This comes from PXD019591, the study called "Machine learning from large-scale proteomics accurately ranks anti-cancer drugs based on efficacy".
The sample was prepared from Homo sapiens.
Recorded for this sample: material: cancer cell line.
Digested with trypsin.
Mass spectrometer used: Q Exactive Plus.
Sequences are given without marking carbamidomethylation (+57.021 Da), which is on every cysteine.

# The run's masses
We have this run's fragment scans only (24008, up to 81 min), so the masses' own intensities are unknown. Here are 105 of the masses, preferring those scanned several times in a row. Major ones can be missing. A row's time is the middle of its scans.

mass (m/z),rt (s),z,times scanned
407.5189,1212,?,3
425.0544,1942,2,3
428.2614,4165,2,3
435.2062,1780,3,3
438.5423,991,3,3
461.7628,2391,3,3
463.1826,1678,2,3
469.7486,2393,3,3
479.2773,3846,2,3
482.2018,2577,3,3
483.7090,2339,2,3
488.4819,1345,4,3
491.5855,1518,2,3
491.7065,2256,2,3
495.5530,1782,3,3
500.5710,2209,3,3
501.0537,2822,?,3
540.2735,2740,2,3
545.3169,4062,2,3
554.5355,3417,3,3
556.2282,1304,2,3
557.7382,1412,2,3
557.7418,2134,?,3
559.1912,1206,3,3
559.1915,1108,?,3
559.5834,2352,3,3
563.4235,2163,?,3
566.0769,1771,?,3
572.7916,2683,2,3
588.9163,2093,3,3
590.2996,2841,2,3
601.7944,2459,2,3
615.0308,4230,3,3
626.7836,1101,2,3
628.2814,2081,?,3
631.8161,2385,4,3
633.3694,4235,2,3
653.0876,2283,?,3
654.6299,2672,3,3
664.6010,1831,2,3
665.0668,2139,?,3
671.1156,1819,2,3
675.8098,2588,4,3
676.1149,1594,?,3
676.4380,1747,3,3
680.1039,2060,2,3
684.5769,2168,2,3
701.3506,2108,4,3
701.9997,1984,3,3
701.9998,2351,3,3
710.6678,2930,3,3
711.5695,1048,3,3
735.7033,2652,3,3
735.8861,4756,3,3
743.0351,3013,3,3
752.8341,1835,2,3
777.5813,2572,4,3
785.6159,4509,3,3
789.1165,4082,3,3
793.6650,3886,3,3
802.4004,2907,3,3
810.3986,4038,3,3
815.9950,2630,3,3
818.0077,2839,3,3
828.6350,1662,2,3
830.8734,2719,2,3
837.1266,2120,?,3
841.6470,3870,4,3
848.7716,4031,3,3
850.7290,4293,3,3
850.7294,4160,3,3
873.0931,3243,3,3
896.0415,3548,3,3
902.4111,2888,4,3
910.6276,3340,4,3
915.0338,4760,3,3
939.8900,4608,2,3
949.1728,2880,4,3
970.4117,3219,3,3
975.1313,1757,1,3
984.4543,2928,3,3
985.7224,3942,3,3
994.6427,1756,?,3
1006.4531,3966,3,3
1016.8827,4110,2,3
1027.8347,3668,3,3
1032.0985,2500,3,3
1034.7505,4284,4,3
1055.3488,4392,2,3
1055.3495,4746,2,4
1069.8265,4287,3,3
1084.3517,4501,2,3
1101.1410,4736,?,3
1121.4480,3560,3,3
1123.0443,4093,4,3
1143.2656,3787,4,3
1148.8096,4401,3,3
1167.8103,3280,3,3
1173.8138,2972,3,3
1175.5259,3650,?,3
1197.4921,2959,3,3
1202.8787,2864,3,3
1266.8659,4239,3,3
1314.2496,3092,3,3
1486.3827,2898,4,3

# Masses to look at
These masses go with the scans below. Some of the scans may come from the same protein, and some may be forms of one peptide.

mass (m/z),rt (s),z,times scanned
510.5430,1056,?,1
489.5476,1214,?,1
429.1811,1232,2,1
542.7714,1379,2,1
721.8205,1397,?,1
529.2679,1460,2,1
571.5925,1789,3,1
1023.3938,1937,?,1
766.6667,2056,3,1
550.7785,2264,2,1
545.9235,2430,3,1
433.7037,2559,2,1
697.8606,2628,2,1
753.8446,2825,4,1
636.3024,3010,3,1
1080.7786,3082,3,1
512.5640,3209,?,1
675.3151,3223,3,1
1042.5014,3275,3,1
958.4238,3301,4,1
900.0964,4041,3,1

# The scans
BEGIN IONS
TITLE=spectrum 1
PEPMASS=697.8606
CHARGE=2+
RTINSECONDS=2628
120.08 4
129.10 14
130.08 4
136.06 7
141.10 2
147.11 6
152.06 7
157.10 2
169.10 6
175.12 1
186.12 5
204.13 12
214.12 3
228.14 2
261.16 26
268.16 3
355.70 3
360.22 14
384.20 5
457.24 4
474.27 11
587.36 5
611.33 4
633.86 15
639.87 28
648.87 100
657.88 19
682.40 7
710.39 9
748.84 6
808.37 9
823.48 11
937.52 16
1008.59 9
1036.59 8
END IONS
Peptide call: RASS[Phospho]LNVLNVGGK
Match confidence: favoured, 65%
Other contenders: RAS[Phospho]SLNVLNVGGK (outside chance, 35%)
Assignments (top candidate):
p-H3PO4++ 648.87
y3 261.16
b9-H3PO4 937.52
y1-H2O 129.10
y4 360.22
y2 204.13
b8-H3PO4 823.48
y5 474.27
b7-H3PO4 710.39
b7 808.37
b10-H3PO4 1036.59
y1 147.11
y6 587.36
y2-H2O 186.12
b4-H3PO4 384.20
y1-NH3 130.08
b6-H3PO4 611.33
y5-NH3 457.24
internal-NV 214.12
b7-H3PO4++ 355.70

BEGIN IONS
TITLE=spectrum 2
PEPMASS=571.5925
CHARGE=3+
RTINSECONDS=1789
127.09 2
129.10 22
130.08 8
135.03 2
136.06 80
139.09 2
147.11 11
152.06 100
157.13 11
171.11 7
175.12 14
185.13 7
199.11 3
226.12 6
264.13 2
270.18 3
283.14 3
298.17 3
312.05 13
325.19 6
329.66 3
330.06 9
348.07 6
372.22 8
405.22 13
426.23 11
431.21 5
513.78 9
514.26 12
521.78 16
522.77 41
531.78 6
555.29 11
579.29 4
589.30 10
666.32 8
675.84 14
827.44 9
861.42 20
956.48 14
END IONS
Peptide call: TPVQYSQQQNS[Phospho]PQK
Match confidence: probable, 90%
Assignments:
y1-H2O 129.10
y5-H3PO4 555.29
b4 426.23
y1 147.11
b5 589.30
y3 372.22
y1-NH3 130.08
a2 171.11
b2 199.11
a3 270.18
b3 298.17

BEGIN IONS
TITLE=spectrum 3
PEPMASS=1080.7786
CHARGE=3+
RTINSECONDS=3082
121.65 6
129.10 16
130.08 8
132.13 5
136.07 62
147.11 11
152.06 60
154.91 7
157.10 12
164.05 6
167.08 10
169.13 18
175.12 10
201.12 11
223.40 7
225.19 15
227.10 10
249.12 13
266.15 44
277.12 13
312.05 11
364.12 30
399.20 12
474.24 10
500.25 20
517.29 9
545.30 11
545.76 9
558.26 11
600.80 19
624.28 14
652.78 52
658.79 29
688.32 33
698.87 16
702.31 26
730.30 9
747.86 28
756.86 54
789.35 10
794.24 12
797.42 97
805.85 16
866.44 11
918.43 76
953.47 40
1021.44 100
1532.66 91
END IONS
Peptide call: SLGYHGSSYS[Phospho]PEGVEPVS[Phospho]PVS[Phospho]SPSLTHDK
Match confidence: probable, 85%
Other contenders: SLGYHGS[Phospho]SYSPEGVEPVS[Phospho]PVS[Phospho]SPSLTHDK (outside chance, 5%)
Assignments (top candidate):
b10-H3PO4 1021.44
y7 797.42
b15-H3PO4 1532.66
y14-H3PO4++ 756.86
b13-H3PO4++ 652.78
y9-H3PO4 953.47
internal-PVS[Phospho] 364.12
y12-H3PO4++ 658.79
b7 702.31
y4 500.25
y1-H2O 129.10
y14++ 805.85
y11++ 624.28
internal-GV 157.10
y3 399.20
y8-H2O 866.44
b5 558.26
y1 147.11
b2 201.12
internal-PE 227.10
b8 789.35
y1-NH3 130.08

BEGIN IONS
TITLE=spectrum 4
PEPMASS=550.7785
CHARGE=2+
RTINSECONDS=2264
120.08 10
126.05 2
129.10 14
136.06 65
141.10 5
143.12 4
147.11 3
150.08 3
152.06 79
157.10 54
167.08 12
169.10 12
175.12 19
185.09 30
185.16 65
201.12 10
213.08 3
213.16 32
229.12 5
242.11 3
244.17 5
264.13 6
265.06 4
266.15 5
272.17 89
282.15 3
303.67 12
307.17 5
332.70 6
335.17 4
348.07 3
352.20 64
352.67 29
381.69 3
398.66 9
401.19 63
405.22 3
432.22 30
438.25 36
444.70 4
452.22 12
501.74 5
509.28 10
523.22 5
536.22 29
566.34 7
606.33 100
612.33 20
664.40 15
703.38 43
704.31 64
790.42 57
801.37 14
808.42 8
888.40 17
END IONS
Peptide call: VISPPAPS[Phospho]PR
Match confidence: secure, 99%
Assignments:
y6-H3PO4 606.33
y2 272.17
a2 185.16
y7-H3PO4++ 352.20
y6 704.31
y7++ 401.19
y8-H3PO4 790.42
internal-SP-CO 157.10
y7-H3PO4 703.38
y4-H3PO4 438.25
b2 213.16
internal-SP 185.09
y4 536.22
y1 175.12
y8 888.40
y7 801.37
y6-H3PO4++ 303.67
internal-PA 169.10
internal-SP-H2O 167.08
internal-IS 201.12
y5-H3PO4 509.28
internal-SPP-H2O 264.13
internal-PA-CO 141.10
internal-PPA 266.15
internal-PS[Phospho] 265.06
y8++ 444.70
internal-SPP 282.15

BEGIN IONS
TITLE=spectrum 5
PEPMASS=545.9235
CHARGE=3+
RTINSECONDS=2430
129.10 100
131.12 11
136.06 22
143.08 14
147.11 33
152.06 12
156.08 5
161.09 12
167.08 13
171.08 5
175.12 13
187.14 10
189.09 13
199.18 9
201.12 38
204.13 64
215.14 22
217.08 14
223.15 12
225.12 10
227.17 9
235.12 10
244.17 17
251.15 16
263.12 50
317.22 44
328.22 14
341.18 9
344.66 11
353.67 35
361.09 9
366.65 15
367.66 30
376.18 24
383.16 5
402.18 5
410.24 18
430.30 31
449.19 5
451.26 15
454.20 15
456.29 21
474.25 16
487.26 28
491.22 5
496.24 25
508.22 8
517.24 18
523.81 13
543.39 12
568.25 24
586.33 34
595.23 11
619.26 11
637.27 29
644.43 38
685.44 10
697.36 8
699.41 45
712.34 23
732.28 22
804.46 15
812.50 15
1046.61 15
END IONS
Peptide call: STGHANS[Phospho]PCTIIIGK
Match confidence: secure, 99%
Assignments:
y1-H2O 129.10
y2 204.13
y3 317.22
y6 644.43
y1 147.11
y4 430.30
b8-H3PO4++ 367.66
b7-H3PO4 637.27
b6 568.25
b5 454.20
y7 804.46
y8++ 451.26
internal-TII 328.22
b2 189.09
y5 543.39
a2 161.09
b4 383.16
b2-H2O 171.08

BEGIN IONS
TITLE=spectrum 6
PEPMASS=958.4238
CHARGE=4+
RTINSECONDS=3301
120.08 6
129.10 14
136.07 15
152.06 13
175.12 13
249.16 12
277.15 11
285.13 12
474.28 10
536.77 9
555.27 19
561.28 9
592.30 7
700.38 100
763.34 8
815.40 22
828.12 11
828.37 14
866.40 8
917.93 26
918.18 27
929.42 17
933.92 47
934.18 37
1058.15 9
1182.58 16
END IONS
Peptide call: LYFHSDTCLPLRPQEM[Oxidation]EVDS[Phospho]EDEKDPEWLR
Match confidence: uncertain, 45%
Other contenders: LYFHSDT[Phospho]CLPLRPQEM[Oxidation]EVDSEDEKDPEWLR (outside chance, 35%); LYFHS[Phospho]DTCLPLRPQEM[Oxidation]EVDSEDEKDPEWLR (outside chance, 10%)
Assignments (top candidate):
y5 700.38
p-H3PO4++++ 933.92
p-H3PO4++++ iso1 934.18
y6 815.40
y1 175.12
internal-FH 285.13
a2 249.16
b2 277.15
y3 474.28
b4 561.28
y8++ 536.77
b6 763.34
imm. F 120.08

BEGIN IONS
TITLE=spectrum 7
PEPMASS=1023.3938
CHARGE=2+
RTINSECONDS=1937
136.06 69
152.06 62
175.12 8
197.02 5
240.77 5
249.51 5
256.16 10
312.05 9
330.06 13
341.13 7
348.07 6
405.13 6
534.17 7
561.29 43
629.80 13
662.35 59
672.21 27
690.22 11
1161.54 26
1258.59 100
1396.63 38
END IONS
Peptide call: M[Oxidation]PCESS[Phospho]PPESADTPTSTR
Match confidence: favoured, 70%
Other contenders: M[Oxidation]PCES[Phospho]SPPESADTPTSTR (outside chance, 20%)
Assignments (top candidate):
y12 1258.59
y6 662.35
y5 561.29
y11 1161.54
y12++ 629.80
b6-H3PO4 690.22
y1 175.12
b4 534.17
b3-CH4SO 341.13
b3 405.13

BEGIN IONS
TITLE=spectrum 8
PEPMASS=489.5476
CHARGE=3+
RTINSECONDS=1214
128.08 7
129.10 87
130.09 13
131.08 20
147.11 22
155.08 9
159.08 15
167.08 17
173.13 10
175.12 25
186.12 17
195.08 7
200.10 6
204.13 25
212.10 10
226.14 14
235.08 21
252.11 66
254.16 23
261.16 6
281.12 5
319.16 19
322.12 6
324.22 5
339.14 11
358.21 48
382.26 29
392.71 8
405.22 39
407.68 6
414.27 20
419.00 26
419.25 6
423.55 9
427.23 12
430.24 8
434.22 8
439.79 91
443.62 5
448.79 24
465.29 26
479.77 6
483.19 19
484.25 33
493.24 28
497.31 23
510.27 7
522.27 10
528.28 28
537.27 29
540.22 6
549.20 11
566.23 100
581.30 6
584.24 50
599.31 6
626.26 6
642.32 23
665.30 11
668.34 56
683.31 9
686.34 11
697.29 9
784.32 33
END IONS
Peptide call: NHSSGTVSATS[Phospho]PNK
Match confidence: probable, 95%
Assignments:
b6-H2O 566.23
y1-H2O 129.10
b2 252.11
b6 584.24
y3 358.21
y7 784.32
y5-H3PO4 528.28
y1 147.11
b2-NH3 235.08
y2++ 131.08
b5 483.19
y4-H3PO4 427.23
b3 339.14
b7-H2O 665.30
y7-H3PO4 686.34
y6 697.29
b7 683.31
y5 626.26
y6-H3PO4 599.31
b3-NH3 322.12
y2 261.16

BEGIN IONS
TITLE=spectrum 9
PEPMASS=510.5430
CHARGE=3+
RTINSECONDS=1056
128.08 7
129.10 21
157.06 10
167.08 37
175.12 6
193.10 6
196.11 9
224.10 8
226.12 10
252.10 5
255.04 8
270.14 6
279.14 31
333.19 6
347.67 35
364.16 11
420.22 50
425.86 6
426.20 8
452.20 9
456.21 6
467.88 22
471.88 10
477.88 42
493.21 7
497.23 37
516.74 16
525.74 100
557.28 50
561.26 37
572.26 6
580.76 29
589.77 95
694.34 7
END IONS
Peptide call: SS[Phospho]PGAGPSDHHSASR
Match confidence: favoured, 75%
Other contenders: S[Phospho]SPGAGPSDHHSASR (outside chance, 25%)
Assignments (top candidate):
y10++ 525.74
y12++ 589.77
y4 420.22
y5 557.28
p-H3PO4+++ 477.88
y9++ 497.23
y11++ 561.26
y6++ 347.67
y5++ 279.14
y12-H2O++ 580.76
y10-H2O++ 516.74
b2-H3PO4 157.06
internal-PGA 226.12
b2 255.04
y13+++ iso1 426.20
y6 694.34
y1 175.12
y3 333.19
y13+++ 425.86
y5-H2O++ 270.14

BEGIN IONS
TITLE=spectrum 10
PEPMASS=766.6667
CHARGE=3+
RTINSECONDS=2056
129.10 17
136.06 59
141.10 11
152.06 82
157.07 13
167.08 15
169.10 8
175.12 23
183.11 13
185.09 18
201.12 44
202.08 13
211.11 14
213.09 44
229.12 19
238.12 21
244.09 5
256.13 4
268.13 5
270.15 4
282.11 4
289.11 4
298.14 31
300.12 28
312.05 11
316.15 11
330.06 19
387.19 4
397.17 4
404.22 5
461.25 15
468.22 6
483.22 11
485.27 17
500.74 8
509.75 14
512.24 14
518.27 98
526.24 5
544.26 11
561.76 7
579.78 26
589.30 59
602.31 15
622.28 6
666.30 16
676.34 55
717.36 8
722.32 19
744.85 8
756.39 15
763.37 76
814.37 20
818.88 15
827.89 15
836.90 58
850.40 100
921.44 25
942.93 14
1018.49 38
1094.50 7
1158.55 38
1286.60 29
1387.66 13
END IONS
Peptide call: EVSPDPSTTGAAS[Phospho]PASSSAGGSAAR
Match confidence: secure, 99%
Assignments:
y10 850.40
y6 518.27
y9 763.37
y7 589.30
y20-H3PO4++ 836.90
y8 676.34
a2 201.12
internal-PD 213.09
y12 1018.49
y14-H3PO4 1158.55
b3-H2O 298.14
y16-H3PO4 1286.60
internal-SPD 300.12
y14-H3PO4++ 579.78
y11 921.44
y1 175.12
internal-PAS-H2O 238.12
b2 229.12
internal-SP 185.09
y5 461.25
internal-SP-H2O 167.08
b2-H2O 211.11
y12++ 509.75
y22-H3PO4++ 942.93
internal-GGS 202.08
y17-H3PO4 1387.66
internal-PA-CO 141.10
y13-H3PO4++ 544.26
b3 316.15
internal-PA 169.10
y18-H3PO4++ 744.85
y12-H2O++ 500.74
y4 404.22
internal-PSTT 387.19
internal-SPD-H2O 282.11
internal-PAS 256.13
internal-SPDP 397.17

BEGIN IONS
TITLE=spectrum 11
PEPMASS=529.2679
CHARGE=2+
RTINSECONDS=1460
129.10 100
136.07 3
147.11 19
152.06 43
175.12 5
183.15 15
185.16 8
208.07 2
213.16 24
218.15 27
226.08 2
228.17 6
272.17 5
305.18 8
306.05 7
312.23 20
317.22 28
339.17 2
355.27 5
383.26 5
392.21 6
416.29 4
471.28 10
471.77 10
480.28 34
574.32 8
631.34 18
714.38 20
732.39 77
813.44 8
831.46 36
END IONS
Peptide call: KVTGS[Phospho]LSSAK
Match confidence: probable, 85%
Other contenders: KVTGSLS[Phospho]SAK (outside chance, 10%)
Assignments (top candidate):
y1-H2O 129.10
y8-H3PO4 732.39
y9-H3PO4 831.46
p-H3PO4++ 480.28
y2 218.15
y1 147.11
y7-H3PO4 631.34
b9-H3PO4 813.44
y3 305.18
y6-H3PO4 574.32
y4 392.21
b2 228.17

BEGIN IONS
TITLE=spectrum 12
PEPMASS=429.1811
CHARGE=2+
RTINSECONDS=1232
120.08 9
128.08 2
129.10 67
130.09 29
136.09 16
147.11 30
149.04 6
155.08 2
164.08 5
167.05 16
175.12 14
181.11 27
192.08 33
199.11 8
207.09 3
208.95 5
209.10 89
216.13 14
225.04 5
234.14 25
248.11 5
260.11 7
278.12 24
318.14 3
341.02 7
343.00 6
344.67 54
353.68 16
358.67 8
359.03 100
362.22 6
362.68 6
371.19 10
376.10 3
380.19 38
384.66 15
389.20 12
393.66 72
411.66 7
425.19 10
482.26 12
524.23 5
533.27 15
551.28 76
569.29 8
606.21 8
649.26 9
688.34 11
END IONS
Peptide call: AHS[Phospho]FTSK
Match confidence: secure, 99%
Assignments:
b2 209.10
y5-H3PO4 551.28
y6++ 393.66
y1-H2O 129.10
y6-H3PO4++ 344.67
p-H3PO4++ 380.19
y1 147.11
y1-NH3 130.09
a2 181.11
y2 234.14
b3-H3PO4 278.12
y6-H2O++ 384.66
y2-H2O 216.13
y4 482.26
y6-H3PO4 688.34
b4-H3PO4 425.19
imm. F 120.08
y5 649.26
b5-H2O 606.21
b3 376.10

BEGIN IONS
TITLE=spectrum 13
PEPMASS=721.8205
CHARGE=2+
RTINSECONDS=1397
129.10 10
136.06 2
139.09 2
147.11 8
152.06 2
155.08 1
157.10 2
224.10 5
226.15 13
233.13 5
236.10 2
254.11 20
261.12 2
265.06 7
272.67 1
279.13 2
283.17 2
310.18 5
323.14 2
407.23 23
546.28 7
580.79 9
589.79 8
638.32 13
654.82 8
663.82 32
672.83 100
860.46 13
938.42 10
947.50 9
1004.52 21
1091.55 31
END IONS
Peptide call: S[Phospho]PSSGSGGGGPKPYK
Match confidence: secure, 99%
Assignments:
p-H3PO4++ 672.83
y12 1091.55
y3 407.23
y11 1004.52
b3-H3PO4 254.11
internal-PK 226.15
y14++ 638.32
y9 860.46
y1-H2O 129.10
y13-H2O++ 580.79
y10 947.50
y13++ 589.79
y1 147.11
y12++ 546.28
b2 265.06
y2 310.18
internal-PY-CO 233.13
internal-PY 261.12
internal-GPK 283.17
internal-GP 155.08

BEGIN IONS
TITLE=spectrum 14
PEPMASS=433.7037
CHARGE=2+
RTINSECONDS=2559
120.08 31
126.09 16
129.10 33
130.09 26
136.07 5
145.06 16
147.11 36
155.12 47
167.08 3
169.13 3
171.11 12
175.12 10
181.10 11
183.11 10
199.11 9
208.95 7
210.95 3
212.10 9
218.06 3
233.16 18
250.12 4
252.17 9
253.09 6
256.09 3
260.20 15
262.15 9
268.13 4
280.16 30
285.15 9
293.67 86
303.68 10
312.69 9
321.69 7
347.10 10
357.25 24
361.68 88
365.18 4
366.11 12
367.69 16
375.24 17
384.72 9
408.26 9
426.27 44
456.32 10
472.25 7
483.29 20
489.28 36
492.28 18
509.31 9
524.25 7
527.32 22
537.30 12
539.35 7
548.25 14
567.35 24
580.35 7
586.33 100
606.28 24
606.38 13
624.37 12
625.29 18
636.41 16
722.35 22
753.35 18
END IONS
Peptide call: SGPS[Phospho]TPLK
Match confidence: uncertain, 50%
Other contenders: SGPST[Phospho]PLK (uncertain, 45%)
Assignments (top candidate):
y6++ 361.68
y1 147.11
y1-H2O 129.10
y1-NH3 130.09
y3 357.25
y6 722.35
y5-H3PO4 527.32
y5 625.29
b2 145.06
y2 260.20
y6-H3PO4 624.37
internal-PS[Phospho]T 366.11
y6-H3PO4++ 312.69

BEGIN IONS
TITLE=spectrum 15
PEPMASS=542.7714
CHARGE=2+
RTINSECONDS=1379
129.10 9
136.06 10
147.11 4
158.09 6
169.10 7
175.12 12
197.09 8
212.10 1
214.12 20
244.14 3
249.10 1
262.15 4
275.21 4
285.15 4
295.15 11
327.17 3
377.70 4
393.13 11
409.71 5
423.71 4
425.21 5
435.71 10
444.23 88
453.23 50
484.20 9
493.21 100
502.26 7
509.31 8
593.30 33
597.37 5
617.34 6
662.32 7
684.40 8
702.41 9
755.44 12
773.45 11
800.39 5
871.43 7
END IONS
Peptide call: VNAS[Phospho]ASSLKK
Match confidence: outside chance, 30%
Other contenders: VNASASS[Phospho]LKK (outside chance, 30%); VNASAS[Phospho]SLKK (outside chance, 25%)
Assignments (top candidate):
b2 214.12
y8-H3PO4 773.45
y7-H3PO4 702.41
y1-H2O 129.10
b2-NH3 197.09
y8 871.43
y7 800.39
b5-H3PO4 425.21
y1 147.11
b3 285.15
y2 275.21

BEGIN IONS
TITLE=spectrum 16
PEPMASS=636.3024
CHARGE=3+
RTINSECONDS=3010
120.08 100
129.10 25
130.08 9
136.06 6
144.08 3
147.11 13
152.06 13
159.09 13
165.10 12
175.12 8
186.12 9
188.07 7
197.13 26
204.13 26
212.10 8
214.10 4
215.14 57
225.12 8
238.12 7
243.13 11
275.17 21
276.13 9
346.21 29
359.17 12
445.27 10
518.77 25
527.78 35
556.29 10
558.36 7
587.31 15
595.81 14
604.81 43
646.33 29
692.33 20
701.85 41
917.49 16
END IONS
Peptide call: ELFQT[Phospho]PGHTEELVAAGK
Match confidence: secure, 99%
Assignments:
imm. F 120.08
a2 215.14
y12++ 604.81
y10++ 527.78
y4 346.21
y13-H3PO4++ 646.33
y2 204.13
y1-H2O 129.10
y10-H2O++ 518.77
y3 275.17
y9 917.49
y12-H2O++ 595.81
y1 147.11
b2 243.13
y5 445.27
y11++ 556.29
internal-FQ 276.13
y2-H2O 186.12
b2-H2O 225.12
y6 558.36

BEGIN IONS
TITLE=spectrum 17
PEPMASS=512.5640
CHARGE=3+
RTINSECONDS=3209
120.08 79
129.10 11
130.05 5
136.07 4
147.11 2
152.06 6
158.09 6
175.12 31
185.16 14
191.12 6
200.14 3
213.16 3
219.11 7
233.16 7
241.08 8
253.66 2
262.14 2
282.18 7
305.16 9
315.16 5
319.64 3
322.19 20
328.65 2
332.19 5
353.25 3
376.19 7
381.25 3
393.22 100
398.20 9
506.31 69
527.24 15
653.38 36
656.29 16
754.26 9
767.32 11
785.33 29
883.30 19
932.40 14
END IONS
Peptide call: KADT[Phospho]EEEFLAFR
Match confidence: secure, 99%
Assignments:
y3 393.22
imm. F 120.08
y4 506.31
y5 653.38
y1 175.12
b7-H3PO4 785.33
y2 322.19
b7 883.30
b6-H3PO4 656.29
b5-H3PO4 527.24
b8-H3PO4 932.40
b6 754.26
y2-NH3 305.16
b4-H3PO4 398.20
internal-AF 219.11
internal-AF-CO 191.12
y1-NH3 158.09
internal-FLA 332.19
b3 315.16
b2 200.14
b6-H3PO4++ 328.65
y4++ 253.66

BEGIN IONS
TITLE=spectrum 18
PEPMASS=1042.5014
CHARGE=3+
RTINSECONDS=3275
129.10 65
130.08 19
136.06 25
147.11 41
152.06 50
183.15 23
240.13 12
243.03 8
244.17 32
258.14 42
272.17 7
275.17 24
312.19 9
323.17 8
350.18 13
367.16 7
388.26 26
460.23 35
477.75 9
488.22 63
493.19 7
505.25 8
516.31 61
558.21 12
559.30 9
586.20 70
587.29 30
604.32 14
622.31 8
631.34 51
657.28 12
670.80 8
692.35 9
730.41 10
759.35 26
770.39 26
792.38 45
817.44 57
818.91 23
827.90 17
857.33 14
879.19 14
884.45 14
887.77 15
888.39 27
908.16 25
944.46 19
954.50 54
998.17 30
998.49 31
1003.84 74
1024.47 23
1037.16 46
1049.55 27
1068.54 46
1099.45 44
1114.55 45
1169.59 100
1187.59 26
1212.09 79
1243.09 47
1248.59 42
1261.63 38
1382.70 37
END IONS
Peptide call: QGS[Phospho]LHVGDEILEINGTNVTNHSVDQLQK
Match confidence: secure, 99%
Assignments:
y10 1169.59
b5-NH3 586.20
y1-H2O 129.10
y4 516.31
y7 817.44
y8 954.50
y5 631.34
y9 1068.54
b10-NH3 1099.45
y2-NH3 258.14
y1 147.11
y12 1382.70
y3 388.26
y2 275.17
y15-H2O++ 818.91
y1-NH3 130.08
y15++ 827.90
b8-NH3 857.33
y16++ 884.45
b6-H3PO4 604.32
y6 730.41
y8++ 477.75
b12-H2O++ 670.80
b5-H3PO4 505.25
b9-H2O++ 493.19

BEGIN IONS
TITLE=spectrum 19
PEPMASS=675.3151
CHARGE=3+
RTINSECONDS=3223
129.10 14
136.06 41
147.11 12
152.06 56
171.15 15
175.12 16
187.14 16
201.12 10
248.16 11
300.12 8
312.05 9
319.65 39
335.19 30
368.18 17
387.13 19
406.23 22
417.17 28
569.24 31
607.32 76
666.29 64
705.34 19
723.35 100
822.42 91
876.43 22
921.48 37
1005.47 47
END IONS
Peptide call: IPCES[Phospho]PPLEVVDTTASTK
Match confidence: secure, 99%
Assignments:
y7 723.35
y8 822.42
b6-H3PO4 666.29
b9-H3PO4 1005.47
y9 921.48
b5-H3PO4 569.24
y3 335.19
y4 406.23
b8-H3PO4 876.43
y7-H2O 705.34
internal-PCE 387.13
y1-H2O 129.10
y1 147.11
y2 248.16

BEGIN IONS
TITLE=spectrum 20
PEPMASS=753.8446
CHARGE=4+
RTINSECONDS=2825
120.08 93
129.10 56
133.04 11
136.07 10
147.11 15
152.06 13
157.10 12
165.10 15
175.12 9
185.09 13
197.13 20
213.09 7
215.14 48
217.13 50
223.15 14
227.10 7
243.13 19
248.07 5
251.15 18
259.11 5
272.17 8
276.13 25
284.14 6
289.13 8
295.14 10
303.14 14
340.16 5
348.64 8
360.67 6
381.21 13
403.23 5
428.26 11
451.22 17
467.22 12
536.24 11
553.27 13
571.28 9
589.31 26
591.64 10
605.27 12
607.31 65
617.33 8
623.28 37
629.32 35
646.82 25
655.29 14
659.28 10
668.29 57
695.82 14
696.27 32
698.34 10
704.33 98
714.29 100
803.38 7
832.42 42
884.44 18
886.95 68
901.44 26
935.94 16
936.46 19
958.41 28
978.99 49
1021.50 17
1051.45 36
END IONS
Peptide call: HISESCPFPSPGGQLAEVHSVS[Phospho]PEQGAK
Match confidence: favoured, 80%
Other contenders: HISESCPFPSPGGQLAEVHS[Phospho]VSPEQGAK (outside chance, 10%)
Assignments (top candidate):
b6 714.29
imm. F 120.08
y18-H3PO4++ 886.95
b13-H2O++ 668.29
y1-H2O 129.10
y20-H3PO4++ 978.99
y6 629.32
b6-H2O 696.27
b8 958.41
b2 251.15
y9-H3PO4 884.44
y10-H3PO4 1021.50
y18++ 935.94
y1 147.11
a2 223.15
internal-PS 185.09
internal-PS-CO 157.10
b4 467.22
b5-H2O 536.24
imm. C(cam) 133.04
y7-H3PO4 698.34
b6-H2O++ 348.64
internal-PE 227.10
internal-PGGQ 340.16
internal-SC 248.07
y4 403.23

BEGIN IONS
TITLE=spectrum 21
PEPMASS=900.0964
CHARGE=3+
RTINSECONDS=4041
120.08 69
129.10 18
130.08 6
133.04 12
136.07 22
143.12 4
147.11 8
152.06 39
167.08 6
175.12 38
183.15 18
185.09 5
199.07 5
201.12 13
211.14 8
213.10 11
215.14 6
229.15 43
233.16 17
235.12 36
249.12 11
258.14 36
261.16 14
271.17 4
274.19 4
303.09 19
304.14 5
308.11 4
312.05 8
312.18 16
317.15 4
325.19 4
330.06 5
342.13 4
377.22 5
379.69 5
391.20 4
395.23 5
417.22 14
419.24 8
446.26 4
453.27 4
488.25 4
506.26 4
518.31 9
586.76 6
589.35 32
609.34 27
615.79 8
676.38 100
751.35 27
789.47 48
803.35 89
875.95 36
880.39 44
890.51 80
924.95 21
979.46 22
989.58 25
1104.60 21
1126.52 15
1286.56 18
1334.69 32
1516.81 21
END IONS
Peptide call: SGLFTNTEPHS[Phospho]ITEDVTISAVMLR
Match confidence: probable, 85%
Other contenders: SGLFTNTEPHSIT[Phospho]EDVTISAVMLR (outside chance, 10%)
Assignments (top candidate):
y6 676.38
y8 890.51
imm. F 120.08
y7 789.47
y1 175.12
y16-H3PO4++ 875.95
internal-PH 235.12
b3 258.14
y12 1334.69
y5 589.35
y9 989.58
y10 1104.60
y14-H3PO4 1516.81
y16++ 924.95
internal-LF-CO 233.16
internal-LF 261.16
internal-VT 201.12
y4 518.31
y3 419.24
internal-IT 215.14
internal-TNT 317.15
b5 506.26
y2-NH3 271.17
b5-H2O 488.25

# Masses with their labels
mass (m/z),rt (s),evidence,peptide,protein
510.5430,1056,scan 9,SS[Phospho]PGAGPSDHHSASR (site uncertain),KDM2A
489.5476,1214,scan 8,NHSSGTVSATS[Phospho]PNK,HBP1
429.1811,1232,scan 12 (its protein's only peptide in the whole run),AHS[Phospho]FTSK,SH3BP2 (rests on one peptide)
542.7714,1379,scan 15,VNAS[Phospho]ASSLKK (site uncertain),FSCN1
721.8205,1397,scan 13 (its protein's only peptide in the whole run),S[Phospho]PSSGSGGGGPKPYK,ZNF777 (rests on one peptide)
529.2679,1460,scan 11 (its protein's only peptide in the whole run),KVTGS[Phospho]LSSAK (site uncertain),FEN1 (rests on one peptide)
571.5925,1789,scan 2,TPVQYSQQQNS[Phospho]PQK,MKI67
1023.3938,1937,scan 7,M[Oxidation]PCESS[Phospho]PPESADTPTSTR (site uncertain),MKI67
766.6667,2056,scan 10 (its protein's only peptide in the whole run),EVSPDPSTTGAAS[Phospho]PASSSAGGSAAR,GATA2 (rests on one peptide)
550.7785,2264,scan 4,VISPPAPS[Phospho]PR,MKI67
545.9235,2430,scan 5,STGHANS[Phospho]PCTIIIGK,MKI67
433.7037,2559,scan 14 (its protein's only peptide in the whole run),SGPS[Phospho]TPLK (site uncertain),C2CD5 (rests on one peptide)
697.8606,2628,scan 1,RASS[Phospho]LNVLNVGGK (site uncertain),KLC1 (or a close relative)
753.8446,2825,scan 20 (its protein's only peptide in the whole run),HISESCPFPSPGGQLAEVHSVS[Phospho]PEQGAK (site uncertain),DDX59 (rests on one peptide)
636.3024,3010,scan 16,ELFQT[Phospho]PGHTEELVAAGK,MKI67
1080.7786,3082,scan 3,SLGYHGSSYS[Phospho]PEGVEPVS[Phospho]PVS[Phospho]SPSLTHDK (site uncertain),NCOR2
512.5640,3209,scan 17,KADT[Phospho]EEEFLAFR,MKI67
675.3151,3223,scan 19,IPCES[Phospho]PPLEVVDTTASTK,MKI67
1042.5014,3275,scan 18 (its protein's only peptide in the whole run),QGS[Phospho]LHVGDEILEINGTNVTNHSVDQLQK,MPP1 (rests on one peptide)
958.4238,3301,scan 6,LYFHSDTCLPLRPQEM[Oxidation]EVDS[Phospho]EDEKDPEWLR (site uncertain),SUZ12
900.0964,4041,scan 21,SGLFTNTEPHS[Phospho]ITEDVTISAVMLR (site uncertain),NUP107

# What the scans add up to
- Scans 2, 4, 5, 7, 16, 17 and 19: 7 peptides of Proliferation marker protein Ki-67 (MKI67, P46013). These scans cover residues 347-360, 577-586, 707-721, 1229-1245, 1371-1388, 1761-1772 and 2704-2721 of its 3256 residues.